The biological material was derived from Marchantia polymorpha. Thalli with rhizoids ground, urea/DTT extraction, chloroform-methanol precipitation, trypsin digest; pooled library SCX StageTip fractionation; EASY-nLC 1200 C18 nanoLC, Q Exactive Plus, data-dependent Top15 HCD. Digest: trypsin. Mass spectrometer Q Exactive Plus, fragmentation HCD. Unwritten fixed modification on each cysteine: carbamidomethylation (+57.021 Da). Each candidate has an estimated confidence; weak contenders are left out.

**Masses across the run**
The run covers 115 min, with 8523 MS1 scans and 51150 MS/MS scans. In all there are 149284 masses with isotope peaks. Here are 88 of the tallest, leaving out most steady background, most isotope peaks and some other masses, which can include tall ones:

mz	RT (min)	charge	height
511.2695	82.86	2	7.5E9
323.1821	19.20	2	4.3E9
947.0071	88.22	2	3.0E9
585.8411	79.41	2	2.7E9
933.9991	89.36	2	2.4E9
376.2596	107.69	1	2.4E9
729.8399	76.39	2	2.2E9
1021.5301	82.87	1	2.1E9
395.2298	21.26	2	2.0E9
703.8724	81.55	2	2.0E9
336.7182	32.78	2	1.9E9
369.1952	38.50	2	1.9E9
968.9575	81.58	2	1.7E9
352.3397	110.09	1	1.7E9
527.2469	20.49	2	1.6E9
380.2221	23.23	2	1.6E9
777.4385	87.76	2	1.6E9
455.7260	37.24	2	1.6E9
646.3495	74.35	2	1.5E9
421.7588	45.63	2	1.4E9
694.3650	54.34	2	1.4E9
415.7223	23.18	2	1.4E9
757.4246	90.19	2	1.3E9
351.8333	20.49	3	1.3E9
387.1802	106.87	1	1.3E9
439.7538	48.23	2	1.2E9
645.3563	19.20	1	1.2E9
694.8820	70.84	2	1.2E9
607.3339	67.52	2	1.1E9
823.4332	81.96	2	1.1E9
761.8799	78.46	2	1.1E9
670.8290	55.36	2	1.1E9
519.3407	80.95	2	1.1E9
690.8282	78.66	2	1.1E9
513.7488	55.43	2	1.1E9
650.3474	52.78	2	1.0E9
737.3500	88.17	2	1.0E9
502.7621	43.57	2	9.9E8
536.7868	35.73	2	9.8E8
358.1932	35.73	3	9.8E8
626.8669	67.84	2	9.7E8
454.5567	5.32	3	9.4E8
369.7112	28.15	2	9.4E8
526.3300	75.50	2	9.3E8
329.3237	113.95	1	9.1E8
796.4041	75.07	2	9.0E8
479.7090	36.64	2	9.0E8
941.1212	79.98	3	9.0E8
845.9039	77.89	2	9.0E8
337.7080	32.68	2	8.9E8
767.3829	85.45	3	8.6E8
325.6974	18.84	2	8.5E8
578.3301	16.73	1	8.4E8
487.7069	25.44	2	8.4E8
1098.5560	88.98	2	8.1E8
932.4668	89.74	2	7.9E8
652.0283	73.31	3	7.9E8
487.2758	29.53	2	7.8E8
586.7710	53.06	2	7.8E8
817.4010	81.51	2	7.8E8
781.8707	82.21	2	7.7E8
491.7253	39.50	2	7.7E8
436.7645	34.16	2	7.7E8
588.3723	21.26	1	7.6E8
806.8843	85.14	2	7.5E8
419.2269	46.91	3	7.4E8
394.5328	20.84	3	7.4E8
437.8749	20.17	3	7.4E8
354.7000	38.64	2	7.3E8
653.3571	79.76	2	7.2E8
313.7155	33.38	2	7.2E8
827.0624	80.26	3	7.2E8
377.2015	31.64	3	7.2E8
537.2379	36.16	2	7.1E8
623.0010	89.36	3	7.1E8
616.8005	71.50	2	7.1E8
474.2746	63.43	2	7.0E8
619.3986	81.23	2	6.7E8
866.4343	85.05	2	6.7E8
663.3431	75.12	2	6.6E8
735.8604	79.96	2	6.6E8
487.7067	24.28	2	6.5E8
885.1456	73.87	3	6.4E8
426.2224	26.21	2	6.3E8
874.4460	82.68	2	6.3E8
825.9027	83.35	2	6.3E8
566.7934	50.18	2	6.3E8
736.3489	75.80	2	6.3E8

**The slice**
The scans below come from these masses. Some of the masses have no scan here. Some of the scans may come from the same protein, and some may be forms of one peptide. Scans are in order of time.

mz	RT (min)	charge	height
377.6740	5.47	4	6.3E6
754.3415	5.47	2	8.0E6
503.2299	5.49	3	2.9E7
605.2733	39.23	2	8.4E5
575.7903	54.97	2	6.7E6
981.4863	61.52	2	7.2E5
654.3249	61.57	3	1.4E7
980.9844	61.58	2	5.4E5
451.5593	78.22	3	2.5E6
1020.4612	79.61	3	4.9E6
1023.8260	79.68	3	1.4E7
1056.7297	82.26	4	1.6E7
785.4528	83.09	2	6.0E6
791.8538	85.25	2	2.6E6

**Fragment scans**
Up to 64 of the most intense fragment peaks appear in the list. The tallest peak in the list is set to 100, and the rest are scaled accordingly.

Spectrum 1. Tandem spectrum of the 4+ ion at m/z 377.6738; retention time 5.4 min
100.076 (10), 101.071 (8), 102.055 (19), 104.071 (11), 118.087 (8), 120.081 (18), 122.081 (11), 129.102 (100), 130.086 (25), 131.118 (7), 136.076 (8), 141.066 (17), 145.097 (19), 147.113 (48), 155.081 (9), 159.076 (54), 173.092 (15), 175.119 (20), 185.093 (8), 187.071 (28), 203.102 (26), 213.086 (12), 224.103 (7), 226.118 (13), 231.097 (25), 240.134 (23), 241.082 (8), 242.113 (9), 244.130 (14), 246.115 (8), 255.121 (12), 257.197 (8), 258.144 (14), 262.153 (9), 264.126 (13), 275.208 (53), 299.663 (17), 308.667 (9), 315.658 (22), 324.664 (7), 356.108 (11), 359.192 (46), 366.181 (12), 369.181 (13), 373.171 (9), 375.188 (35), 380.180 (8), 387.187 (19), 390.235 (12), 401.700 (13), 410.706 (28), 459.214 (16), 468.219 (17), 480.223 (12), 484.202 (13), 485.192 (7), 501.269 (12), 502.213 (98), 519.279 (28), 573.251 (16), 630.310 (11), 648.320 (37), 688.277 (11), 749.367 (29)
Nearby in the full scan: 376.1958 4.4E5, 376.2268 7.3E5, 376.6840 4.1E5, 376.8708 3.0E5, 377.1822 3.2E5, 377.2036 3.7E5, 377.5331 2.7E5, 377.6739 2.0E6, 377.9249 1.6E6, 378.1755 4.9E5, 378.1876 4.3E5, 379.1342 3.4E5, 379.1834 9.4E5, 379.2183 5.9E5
Proposed sequence: KEEDADATEEDKK
Assignment confidence: high
Peak labels:
- 147.113: y1
- 275.208: y2
- 390.235: y3
- 519.279: y4
- 648.320: y5
- 324.664: y5²⁺
- 749.367: y6
- 375.188: y6²⁺
- 410.706: y7²⁺
- 468.219: y8²⁺
- 258.144: b2
- 387.187: b3
- 502.213: b4
- 573.251: b5
- 688.277: b6
- 129.102: y1-H2O
- 130.086: y1-NH3
- 257.197: y2-H2O
- 501.269: y4-H2O
- 630.310: y5-H2O
- 315.658: y5-H2O²⁺
- 366.181: y6-H2O²⁺
- 401.700: y7-H2O²⁺
- 459.214: y8-H2O²⁺
- 240.134: b2-H2O
- 369.181: b3-H2O
- 185.093: b3-H2O²⁺
- 484.202: b4-H2O
- 485.192: b4-NH3
- 359.192: a3
- 373.171: prec-H2O⁴⁺
- 145.097: internal AT-CO
- 155.081: internal AT-H2O
- 159.076: internal DA-CO
- 173.092: internal AT
- 187.071: internal DA
- 203.102: internal TE-CO
- 213.086: internal TE-H2O
- 231.097: internal TE
- 244.130: internal DK
- 102.055: Imm-E

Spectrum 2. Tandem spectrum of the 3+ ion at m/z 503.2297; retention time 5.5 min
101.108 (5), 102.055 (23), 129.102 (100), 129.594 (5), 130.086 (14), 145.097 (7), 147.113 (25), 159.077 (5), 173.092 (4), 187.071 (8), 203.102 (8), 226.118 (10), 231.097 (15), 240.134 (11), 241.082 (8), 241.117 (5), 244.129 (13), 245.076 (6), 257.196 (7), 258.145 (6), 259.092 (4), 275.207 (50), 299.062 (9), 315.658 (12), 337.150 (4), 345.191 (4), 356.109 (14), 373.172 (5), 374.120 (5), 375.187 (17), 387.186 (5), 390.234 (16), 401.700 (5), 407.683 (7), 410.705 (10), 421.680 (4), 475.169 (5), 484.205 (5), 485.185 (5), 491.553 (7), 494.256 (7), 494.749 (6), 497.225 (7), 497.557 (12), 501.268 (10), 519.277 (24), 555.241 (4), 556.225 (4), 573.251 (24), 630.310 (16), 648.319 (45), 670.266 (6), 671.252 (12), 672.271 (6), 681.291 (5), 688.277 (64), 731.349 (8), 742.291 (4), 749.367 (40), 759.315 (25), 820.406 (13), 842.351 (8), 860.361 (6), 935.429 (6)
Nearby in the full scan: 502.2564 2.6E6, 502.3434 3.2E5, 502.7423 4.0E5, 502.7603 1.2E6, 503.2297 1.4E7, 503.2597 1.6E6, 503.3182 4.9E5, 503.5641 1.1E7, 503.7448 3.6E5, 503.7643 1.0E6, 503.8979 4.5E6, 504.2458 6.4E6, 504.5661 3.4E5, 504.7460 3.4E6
Same neutral mass as scan 1, at another charge and at about the same time. Recurring here: scan 1's y1, y2, y3, y4, y5, y6, y6²⁺ and y7²⁺.
Proposed sequence: KEEDADATEEDKK
Assignment confidence: high
Peak labels:
- 147.113: y1
- 275.207: y2
- 390.234: y3
- 519.277: y4
- 648.319: y5
- 749.367: y6
- 375.187: y6²⁺
- 820.406: y7
- 410.705: y7²⁺
- 935.429: y8
- 258.145: b2
- 387.186: b3
- 573.251: b5
- 688.277: b6
- 759.315: b7
- 860.361: b8
- 681.291: b12²⁺
- 129.102: y1-H2O
- 130.086: y1-NH3
- 257.196: y2-H2O
- 129.594: y2-NH3²⁺
- 501.268: y4-H2O
- 630.310: y5-H2O
- 315.658: y5-H2O²⁺
- 731.349: y6-H2O
- 401.700: y7-H2O²⁺
- 240.134: b2-H2O
- 241.117: b2-NH3
- 484.205: b4-H2O
- 485.185: b4-NH3
- 555.241: b5-H2O
- 556.225: b5-NH3
- 670.266: b6-H2O
- 671.252: b6-NH3
- 742.291: b7-NH3
- 842.351: b8-H2O
- 421.680: b8-H2O²⁺
- 101.108: a1
- 497.225: prec-H2O³⁺
- 497.557: prec-NH3³⁺
- 145.097: internal AT-CO
- 159.077: internal DA-CO
- 173.092: internal AT
- 187.071: internal DA
- 203.102: internal TE-CO
- 231.097: internal TE
- 241.082: internal EE-H2O
- 244.129: internal DK
- 245.076: internal ED
- 259.092: internal EE
- 356.109: internal EED-H2O
- 373.172: internal EDK
- 374.120: internal EED
- 475.169: internal TEED
- 102.055: Imm-E

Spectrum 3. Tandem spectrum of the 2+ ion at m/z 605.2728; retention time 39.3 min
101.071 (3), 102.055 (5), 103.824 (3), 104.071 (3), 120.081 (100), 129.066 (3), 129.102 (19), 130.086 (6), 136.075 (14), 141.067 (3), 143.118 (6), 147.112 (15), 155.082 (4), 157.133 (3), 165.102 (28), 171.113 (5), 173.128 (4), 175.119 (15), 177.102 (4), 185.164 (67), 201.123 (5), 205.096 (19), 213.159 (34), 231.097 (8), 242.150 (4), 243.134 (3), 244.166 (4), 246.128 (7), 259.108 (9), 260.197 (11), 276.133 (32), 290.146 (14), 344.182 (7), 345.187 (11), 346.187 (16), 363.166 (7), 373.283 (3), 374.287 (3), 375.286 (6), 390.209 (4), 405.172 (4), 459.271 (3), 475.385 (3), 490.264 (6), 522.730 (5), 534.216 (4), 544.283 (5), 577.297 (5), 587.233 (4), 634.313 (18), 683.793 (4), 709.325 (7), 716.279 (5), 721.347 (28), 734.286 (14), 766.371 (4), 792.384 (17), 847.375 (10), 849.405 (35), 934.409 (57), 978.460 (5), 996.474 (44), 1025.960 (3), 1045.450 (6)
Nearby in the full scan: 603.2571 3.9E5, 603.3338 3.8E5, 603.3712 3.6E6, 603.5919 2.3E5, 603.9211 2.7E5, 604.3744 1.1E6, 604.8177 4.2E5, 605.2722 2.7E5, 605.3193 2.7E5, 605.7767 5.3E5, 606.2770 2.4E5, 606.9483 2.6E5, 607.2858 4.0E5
Proposed sequence: FQSLEAEDDR
Assignment confidence: high
Peak labels:
- 175.119: y1
- 290.146: y2
- 405.172: y3
- 534.216: y4
- 734.286: y6
- 847.375: y7
- 934.409: y8
- 276.133: b2
- 363.166: b3
- 716.279: y6-H2O
- 1045.450: y9-NH3
- 522.730: y9-H2O²⁺
- 259.108: b2-NH3
- 101.071: Imm-Q
- 102.055: Imm-E
- 120.081: Imm-F
Apparently also in the isolation window: LVFGASGSNGTAK [z=2] - y1 147.112, b2 213.159, y5 490.264, y6 577.297, y7 634.313, y8 721.347, y9 792.384, y10 849.405, y11 996.474

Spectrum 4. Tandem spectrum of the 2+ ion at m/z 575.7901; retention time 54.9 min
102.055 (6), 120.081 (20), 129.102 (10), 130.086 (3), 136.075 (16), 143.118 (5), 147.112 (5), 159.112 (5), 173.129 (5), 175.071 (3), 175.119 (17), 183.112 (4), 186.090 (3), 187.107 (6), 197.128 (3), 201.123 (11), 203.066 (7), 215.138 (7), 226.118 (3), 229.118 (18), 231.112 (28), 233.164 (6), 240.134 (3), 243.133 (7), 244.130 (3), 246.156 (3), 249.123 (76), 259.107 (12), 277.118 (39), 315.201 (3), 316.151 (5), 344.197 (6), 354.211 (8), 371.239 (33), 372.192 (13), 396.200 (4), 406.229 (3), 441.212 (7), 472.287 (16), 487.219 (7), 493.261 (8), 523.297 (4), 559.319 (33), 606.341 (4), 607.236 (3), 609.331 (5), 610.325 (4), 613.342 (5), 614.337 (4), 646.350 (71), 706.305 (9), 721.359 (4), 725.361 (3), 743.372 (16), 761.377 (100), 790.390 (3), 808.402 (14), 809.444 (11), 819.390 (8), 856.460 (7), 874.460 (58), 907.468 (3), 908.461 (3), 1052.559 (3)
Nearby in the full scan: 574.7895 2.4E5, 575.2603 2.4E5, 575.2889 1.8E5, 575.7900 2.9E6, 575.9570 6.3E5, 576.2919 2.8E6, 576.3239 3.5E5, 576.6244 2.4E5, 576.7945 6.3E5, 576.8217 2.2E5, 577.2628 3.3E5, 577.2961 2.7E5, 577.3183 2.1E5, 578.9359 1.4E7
Proposed sequence: EFLDSSTPVR
Assignment confidence: high
Peak labels:
- 175.119: y1
- 371.239: y3
- 472.287: y4
- 559.319: y5
- 646.350: y6
- 761.377: y7
- 874.460: y8
- 277.118: b2
- 354.211: y3-NH3
- 743.372: y7-H2O
- 259.107: b2-H2O
- 372.192: b3-H2O
- 487.219: b4-H2O
- 102.055: a1
- 249.123: a2
- 175.071: internal SS
- 197.128: internal PV
- 201.123: internal LD-CO
- 203.066: internal DS
- 229.118: internal LD
- 316.151: internal LDS
- 120.081: Imm-F

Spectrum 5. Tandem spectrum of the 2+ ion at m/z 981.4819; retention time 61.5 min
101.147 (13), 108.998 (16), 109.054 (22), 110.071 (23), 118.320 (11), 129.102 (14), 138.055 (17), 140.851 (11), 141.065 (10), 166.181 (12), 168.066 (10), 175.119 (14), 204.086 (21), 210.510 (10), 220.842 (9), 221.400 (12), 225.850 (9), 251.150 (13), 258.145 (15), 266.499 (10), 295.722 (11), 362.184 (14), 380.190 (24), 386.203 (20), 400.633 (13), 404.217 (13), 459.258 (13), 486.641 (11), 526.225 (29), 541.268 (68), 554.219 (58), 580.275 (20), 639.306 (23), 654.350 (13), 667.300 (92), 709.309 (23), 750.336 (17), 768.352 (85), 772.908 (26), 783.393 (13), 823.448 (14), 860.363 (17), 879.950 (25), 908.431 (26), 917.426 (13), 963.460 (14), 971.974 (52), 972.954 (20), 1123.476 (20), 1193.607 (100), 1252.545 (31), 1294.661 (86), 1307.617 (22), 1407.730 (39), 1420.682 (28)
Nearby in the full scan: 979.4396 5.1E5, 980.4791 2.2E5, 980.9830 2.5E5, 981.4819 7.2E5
Proposed sequence: SDVDHLTPEELAIHEQK with an M+1 precursor
Assignment confidence: high
Peak labels:
- 404.217: y3
- 541.268: y4
- 654.350: y5
- 1193.607: y10
- 1294.661: y11
- 1407.730: y12
- 772.908: y13²⁺
- 879.950: y15²⁺
- 554.219: b5
- 667.300: b6
- 768.352: b7
- 1123.476: b10
- 1307.617: b12
- 1420.682: b13
- 129.102: y1-H2O
- 258.145: y2-NH3
- 386.203: y3-H2O
- 639.306: y11-NH3²⁺
- 750.336: b7-H2O
- 526.225: a5
- 971.974: prec-H2O²⁺
- 251.150: internal HL
- 380.190: internal IHE
- 110.071: Imm-H

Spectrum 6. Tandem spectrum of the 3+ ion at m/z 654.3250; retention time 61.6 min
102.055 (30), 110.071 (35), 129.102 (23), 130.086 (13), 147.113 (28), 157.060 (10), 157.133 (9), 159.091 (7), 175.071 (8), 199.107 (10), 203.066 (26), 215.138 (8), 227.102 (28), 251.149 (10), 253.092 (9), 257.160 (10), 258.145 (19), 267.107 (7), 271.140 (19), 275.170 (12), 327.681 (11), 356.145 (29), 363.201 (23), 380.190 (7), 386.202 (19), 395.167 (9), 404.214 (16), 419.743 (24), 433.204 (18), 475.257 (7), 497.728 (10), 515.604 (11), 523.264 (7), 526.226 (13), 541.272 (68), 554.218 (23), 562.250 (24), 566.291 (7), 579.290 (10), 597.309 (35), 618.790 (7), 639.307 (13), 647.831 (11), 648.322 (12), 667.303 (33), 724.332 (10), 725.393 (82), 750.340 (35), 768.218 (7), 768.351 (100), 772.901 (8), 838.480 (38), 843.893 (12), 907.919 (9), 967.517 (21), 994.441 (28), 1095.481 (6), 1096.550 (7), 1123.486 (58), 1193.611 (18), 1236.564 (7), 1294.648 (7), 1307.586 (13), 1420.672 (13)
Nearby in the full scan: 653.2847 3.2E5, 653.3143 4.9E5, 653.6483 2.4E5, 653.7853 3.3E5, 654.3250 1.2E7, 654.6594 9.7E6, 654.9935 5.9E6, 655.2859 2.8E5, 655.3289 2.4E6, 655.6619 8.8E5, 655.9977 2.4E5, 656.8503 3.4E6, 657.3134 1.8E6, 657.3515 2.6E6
Proposed sequence: SDVDHLTPEELAIHEQK
Assignment confidence: high
Peak labels:
- 147.113: y1
- 275.170: y2
- 404.214: y3
- 541.272: y4
- 271.140: y4²⁺
- 327.681: y5²⁺
- 725.393: y6
- 363.201: y6²⁺
- 838.480: y7
- 419.743: y7²⁺
- 967.517: y8
- 1096.550: y9
- 1193.611: y10
- 597.309: y10²⁺
- 1294.648: y11
- 647.831: y11²⁺
- 772.901: y13²⁺
- 203.066: b2
- 554.218: b5
- 667.303: b6
- 768.351: b7
- 433.204: b8²⁺
- 994.441: b9
- 497.728: b9²⁺
- 1123.486: b10
- 562.250: b10²⁺
- 1236.564: b11
- 618.790: b11²⁺
- 1307.586: b12
- 1420.672: b13
- 843.893: b15²⁺
- 907.919: b16²⁺
- 129.102: y1-H2O
- 130.086: y1-NH3
- 257.160: y2-H2O
- 258.145: y2-NH3
- 386.202: y3-H2O
- 523.264: y4-H2O
- 475.257: y8-H2O²⁺
- 750.340: b7-H2O
- 175.071: a2
- 526.226: a5
- 639.307: a6
- 648.322: prec-H2O³⁺
- 199.107: internal TP
- 215.138: internal LT
- 227.102: internal PE
- 251.149: internal HL
- 253.092: internal DH
- 267.107: internal HE
- 356.145: internal PEE
- 380.190: internal IHE
- 395.167: internal HEQ
- 102.055: Imm-E
- 110.071: Imm-H

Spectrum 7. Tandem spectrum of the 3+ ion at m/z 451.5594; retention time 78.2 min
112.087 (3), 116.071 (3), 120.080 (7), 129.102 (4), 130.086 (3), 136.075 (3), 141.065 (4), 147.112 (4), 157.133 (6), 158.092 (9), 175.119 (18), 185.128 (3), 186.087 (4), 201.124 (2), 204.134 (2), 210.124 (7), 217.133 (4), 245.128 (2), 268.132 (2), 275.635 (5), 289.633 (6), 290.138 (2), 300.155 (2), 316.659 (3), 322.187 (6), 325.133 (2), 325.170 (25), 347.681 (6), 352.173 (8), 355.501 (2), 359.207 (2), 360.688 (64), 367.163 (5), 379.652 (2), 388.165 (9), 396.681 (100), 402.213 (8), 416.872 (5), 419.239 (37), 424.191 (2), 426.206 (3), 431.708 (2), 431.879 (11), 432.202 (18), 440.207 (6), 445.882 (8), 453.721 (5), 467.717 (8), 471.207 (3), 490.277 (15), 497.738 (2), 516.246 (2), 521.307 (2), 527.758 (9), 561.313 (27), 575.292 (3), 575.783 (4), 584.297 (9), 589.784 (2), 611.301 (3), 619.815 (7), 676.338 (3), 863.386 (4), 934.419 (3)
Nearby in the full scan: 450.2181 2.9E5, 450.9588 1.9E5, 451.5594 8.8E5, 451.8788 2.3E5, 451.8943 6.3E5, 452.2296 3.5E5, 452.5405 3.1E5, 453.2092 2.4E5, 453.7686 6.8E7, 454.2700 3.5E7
Proposed sequence: NAIIQVDAAPFR plus a calcium ion in place of two protons (+37.947 Da), site not determined
Assignment confidence: fairly high
Peak labels:
- 175.119: y1
- 322.187: y2
- 419.239: y3
- 210.124: y3²⁺
- 490.277: y4
- 561.313: y5
- 471.207: y8²⁺
- 527.758: y9²⁺
- 352.173: y9³⁺
- 584.297: y10²⁺
- 619.815: y11²⁺
- 186.087: b2
- 863.386: b8
- 934.419: b9
- 402.213: y3-NH3
- 575.292: y10-H2O²⁺
- 575.783: y10-NH3²⁺
- 611.301: y11-NH3²⁺
- 158.092: a2
- 445.882: prec-NH3³⁺
- 112.087: Imm-R-NH3
- 120.080: Imm-F

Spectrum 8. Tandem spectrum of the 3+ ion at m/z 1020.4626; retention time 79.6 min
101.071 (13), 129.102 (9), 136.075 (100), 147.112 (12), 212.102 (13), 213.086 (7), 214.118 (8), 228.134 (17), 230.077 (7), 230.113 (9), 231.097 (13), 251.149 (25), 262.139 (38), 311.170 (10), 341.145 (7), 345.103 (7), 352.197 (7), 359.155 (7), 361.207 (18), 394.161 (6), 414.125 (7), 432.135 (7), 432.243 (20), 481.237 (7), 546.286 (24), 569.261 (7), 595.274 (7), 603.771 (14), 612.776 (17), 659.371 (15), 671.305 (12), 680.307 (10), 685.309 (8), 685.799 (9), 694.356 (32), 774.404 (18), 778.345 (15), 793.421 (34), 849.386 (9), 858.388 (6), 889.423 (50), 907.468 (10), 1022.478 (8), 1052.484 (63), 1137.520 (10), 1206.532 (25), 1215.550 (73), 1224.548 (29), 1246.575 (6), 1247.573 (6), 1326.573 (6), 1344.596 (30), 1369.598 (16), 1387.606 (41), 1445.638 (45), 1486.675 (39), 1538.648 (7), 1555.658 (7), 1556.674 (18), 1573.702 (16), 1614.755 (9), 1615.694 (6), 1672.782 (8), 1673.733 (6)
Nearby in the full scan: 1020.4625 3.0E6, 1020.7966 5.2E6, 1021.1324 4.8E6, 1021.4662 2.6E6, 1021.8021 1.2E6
Proposed sequence: LHTEGGVVNDDSYVQTEYYDDLNAVDK
Assignment confidence: high
Peak labels:
- 147.112: y1
- 262.139: y2
- 361.207: y3
- 432.243: y4
- 546.286: y5
- 659.371: y6
- 774.404: y7
- 889.423: y8
- 1052.484: y9
- 1215.550: y10
- 1344.596: y11
- 1445.638: y12
- 1573.702: y13
- 1672.782: y14
- 251.149: b2
- 352.197: b3
- 481.237: b4
- 595.274: b6
- 694.356: b7
- 793.421: b8
- 907.468: b9
- 1022.478: b10
- 1137.520: b11
- 569.261: b11²⁺
- 1224.548: b12
- 612.776: b12²⁺
- 1387.606: b13
- 1486.675: b14
- 858.388: b16²⁺
- 129.102: y1-H2O
- 1326.573: y11-H2O
- 1556.674: y13-NH3
- 778.345: y13-H2O²⁺
- 1206.532: b12-H2O
- 603.771: b12-H2O²⁺
- 1369.598: b13-H2O
- 685.309: b13-H2O²⁺
- 685.799: b13-NH3²⁺
- 849.386: b16-H2O²⁺
- 212.102: internal QT-H2O
- 213.086: internal TE-H2O
- 214.118: internal VN
- 228.134: internal VQ
- 230.077: internal ND
- 230.113: internal QT
- 231.097: internal TE
- 341.145: internal QTE-H2O
- 345.103: internal NDD
- 359.155: internal QTE
- 394.161: internal TEY
- 432.135: internal NDDS
- 101.071: Imm-Q
- 136.075: Imm-Y

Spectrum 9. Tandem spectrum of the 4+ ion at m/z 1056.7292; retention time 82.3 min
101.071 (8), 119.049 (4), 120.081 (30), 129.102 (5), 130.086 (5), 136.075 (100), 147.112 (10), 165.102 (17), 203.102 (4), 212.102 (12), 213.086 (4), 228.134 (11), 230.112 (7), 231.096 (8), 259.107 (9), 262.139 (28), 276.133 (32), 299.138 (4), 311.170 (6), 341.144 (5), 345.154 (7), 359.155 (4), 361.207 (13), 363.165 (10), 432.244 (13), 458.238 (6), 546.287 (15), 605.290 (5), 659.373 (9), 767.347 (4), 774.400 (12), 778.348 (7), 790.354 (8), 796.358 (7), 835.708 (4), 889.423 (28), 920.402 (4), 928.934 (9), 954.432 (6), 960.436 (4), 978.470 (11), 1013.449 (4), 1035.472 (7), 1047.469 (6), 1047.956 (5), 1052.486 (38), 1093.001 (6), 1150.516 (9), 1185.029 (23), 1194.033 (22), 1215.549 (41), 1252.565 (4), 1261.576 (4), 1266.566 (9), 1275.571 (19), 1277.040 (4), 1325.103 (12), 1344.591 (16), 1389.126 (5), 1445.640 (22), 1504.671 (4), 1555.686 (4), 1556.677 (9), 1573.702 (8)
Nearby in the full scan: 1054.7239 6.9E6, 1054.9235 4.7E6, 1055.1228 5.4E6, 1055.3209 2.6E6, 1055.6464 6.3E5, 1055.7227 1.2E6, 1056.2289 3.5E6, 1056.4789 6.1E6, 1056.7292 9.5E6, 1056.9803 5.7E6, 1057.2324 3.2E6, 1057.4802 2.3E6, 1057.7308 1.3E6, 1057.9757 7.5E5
Proposed sequence: FQSLEAEDDKLHTEGGVVNDDSYVQTEYYDDLNAVDK with an M+2 precursor
Assignment confidence: high
Peak labels:
- 147.112: y1
- 262.139: y2
- 361.207: y3
- 432.244: y4
- 546.287: y5
- 659.373: y6
- 774.400: y7
- 889.423: y8
- 1052.486: y9
- 1215.549: y10
- 1344.591: y11
- 1445.640: y12
- 1573.702: y13
- 276.133: b2
- 363.165: b3
- 605.290: b5
- 920.402: b8
- 928.934: b17²⁺
- 978.470: b18²⁺
- 1093.001: b20²⁺
- 1150.516: b21²⁺
- 767.347: b21³⁺
- 1194.033: b22²⁺
- 796.358: b22³⁺
- 1275.571: b23²⁺
- 1325.103: b24²⁺
- 1389.126: b25²⁺
- 129.102: y1-H2O
- 130.086: y1-NH3
- 1555.686: y13-H2O
- 1556.677: y13-NH3
- 778.348: y13-H2O²⁺
- 1252.565: y22-H2O²⁺
- 259.107: b2-NH3
- 345.154: b3-H2O
- 458.238: b4-H2O
- 1185.029: b22-H2O²⁺
- 1266.566: b23-H2O²⁺
- 203.102: internal TE-CO
- 212.102: internal QT-H2O
- 213.086: internal TE-H2O
- 228.134: internal VQ
- 230.112: internal QT
- 231.096: internal TE
- 359.155: internal DDK
- 101.071: Imm-Q
- 120.081: Imm-F
- 136.075: Imm-Y

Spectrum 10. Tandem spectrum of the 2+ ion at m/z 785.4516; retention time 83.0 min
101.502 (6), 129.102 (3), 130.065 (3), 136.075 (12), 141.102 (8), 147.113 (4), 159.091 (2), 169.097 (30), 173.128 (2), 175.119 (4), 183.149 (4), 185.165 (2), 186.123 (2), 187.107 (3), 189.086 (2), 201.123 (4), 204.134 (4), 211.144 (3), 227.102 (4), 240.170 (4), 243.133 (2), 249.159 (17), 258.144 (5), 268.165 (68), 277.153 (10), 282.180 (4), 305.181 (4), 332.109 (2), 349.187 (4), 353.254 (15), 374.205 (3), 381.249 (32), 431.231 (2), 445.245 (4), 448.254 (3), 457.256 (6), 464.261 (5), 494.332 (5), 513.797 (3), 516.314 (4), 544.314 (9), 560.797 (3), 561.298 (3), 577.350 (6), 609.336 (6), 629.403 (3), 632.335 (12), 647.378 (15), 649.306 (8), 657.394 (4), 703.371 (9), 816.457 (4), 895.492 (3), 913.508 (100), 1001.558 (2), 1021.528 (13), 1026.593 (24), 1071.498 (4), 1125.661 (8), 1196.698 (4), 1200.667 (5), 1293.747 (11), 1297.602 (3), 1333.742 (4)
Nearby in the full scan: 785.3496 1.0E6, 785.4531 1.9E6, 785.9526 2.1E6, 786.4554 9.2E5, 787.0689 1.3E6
Proposed sequence: LYPAVLPLAGGNVTGK
Assignment confidence: high
Peak labels:
- 147.113: y1
- 204.134: y2
- 305.181: y3
- 632.335: y7
- 703.371: y8
- 816.457: y9
- 913.508: y10
- 457.256: y10²⁺
- 1026.593: y11
- 513.797: y11²⁺
- 1125.661: y12
- 1196.698: y13
- 1293.747: y14
- 647.378: y14²⁺
- 277.153: b2
- 374.205: b3
- 445.245: b4
- 544.314: b5
- 657.394: b6
- 129.102: y1-H2O
- 186.123: y2-H2O
- 187.107: y2-NH3
- 895.492: y10-H2O
- 448.254: y10-H2O²⁺
- 249.159: a2
- 516.314: a5
- 629.403: a6
- 141.102: internal PA-CO
- 169.097: internal PA
- 173.128: internal VT-CO
- 183.149: internal LP-CO
- 201.123: internal VT
- 211.144: internal LP
- 258.144: internal VTG
- 268.165: internal PAV
- 282.180: internal PLA
- 381.249: internal PAVL
- 431.231: internal YPAV
- 136.075: Imm-Y

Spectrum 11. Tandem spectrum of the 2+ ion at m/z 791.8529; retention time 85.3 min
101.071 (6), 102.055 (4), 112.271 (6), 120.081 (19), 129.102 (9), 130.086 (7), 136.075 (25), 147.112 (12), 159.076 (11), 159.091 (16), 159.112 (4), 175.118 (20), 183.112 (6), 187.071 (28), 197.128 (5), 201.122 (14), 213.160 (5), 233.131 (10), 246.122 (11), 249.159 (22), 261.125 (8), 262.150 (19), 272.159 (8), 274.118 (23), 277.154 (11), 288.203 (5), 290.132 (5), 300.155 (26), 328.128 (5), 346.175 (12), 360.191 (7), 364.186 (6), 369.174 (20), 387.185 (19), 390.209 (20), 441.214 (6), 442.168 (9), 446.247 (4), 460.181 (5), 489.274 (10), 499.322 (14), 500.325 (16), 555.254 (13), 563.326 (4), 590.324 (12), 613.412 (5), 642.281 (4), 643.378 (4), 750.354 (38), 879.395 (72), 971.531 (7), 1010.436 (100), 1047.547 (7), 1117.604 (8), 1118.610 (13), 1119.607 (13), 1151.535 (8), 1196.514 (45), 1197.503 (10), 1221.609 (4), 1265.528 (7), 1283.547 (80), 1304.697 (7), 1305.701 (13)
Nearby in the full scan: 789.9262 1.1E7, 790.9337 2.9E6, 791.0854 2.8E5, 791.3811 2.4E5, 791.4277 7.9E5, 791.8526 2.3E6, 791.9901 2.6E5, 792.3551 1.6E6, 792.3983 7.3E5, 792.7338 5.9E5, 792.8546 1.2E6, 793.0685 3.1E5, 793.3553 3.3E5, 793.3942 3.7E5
Proposed sequence: DAISWMECTVQSR
Assignment confidence: high
Peak labels:
- 175.118: y1
- 262.150: y2
- 390.209: y3
- 489.274: y4
- 590.324: y5
- 750.354: y6
- 879.395: y7
- 1010.436: y8
- 1196.514: y9
- 1283.547: y10
- 642.281: y10²⁺
- 187.071: b2
- 300.155: b3
- 387.185: b4
- 1265.528: y10-H2O
- 369.174: b4-H2O
- 555.254: b5-H2O
- 159.076: a2
- 272.159: a3
- 183.112: internal IS-H2O
- 201.122: internal IS
- 246.122: internal SW-CO
- 274.118: internal SW
- 101.071: Imm-Q
- 102.055: Imm-E
- 159.091: Imm-W

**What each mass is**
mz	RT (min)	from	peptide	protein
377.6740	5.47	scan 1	KEEDADATEEDKK	40S ribosomal protein S8 (A0A176VVF4)
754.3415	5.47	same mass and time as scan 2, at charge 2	KEEDADATEEDKK	40S ribosomal protein S8 (A0A176VVF4)
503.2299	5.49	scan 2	KEEDADATEEDKK	40S ribosomal protein S8 (A0A176VVF4)
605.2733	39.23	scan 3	FQSLEAEDDR	a variant or close relative of Uncharacterized protein (A0AAF6ANX7)
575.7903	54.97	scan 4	EFLDSSTPVR	Uncharacterized protein (A0AAF6ANX7)
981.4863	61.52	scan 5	SDVDHLTPEELAIHEQK with an M+1 precursor	Uncharacterized protein (A0AAF6ANX7)
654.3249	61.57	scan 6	SDVDHLTPEELAIHEQK	Uncharacterized protein (A0AAF6ANX7)
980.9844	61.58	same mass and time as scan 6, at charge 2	SDVDHLTPEELAIHEQK	Uncharacterized protein (A0AAF6ANX7)
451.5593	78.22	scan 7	NAIIQVDAAPFR with a calcium ion in place of two protons (+37.947 Da); the site is not settled	40S ribosomal protein S8 (A0A176VVF4)
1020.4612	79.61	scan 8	LHTEGGVVNDDSYVQTEYYDDLNAVDK	Uncharacterized protein (A0AAF6ANX7)
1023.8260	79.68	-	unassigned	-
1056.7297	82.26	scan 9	FQSLEAEDDKLHTEGGVVNDDSYVQTEYYDDLNAVDK with an M+2 precursor	Uncharacterized protein (A0AAF6ANX7)
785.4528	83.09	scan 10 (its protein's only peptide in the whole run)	LYPAVLPLAGGNVTGK	Putative gamma-glutamylcyclotransferase (A0AAF6AVA9) (rests on one peptide)
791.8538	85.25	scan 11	DAISWMECTVQSR	Flavodoxin-like domain-containing protein (A0A176VWM7)

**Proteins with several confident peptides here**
- Scans 1, 2 and 7: 2 peptides of 40S ribosomal protein S8 (AXG93_4343s1180, A0A176VVF4). These scans cover residues 100-111 and 133-145 of its 219 residues.
- Scans 3, 4, 5, 6, 8 and 9: 5 peptides of Uncharacterized protein (Mp_1g11190, A0AAF6ANX7) or of its close relatives.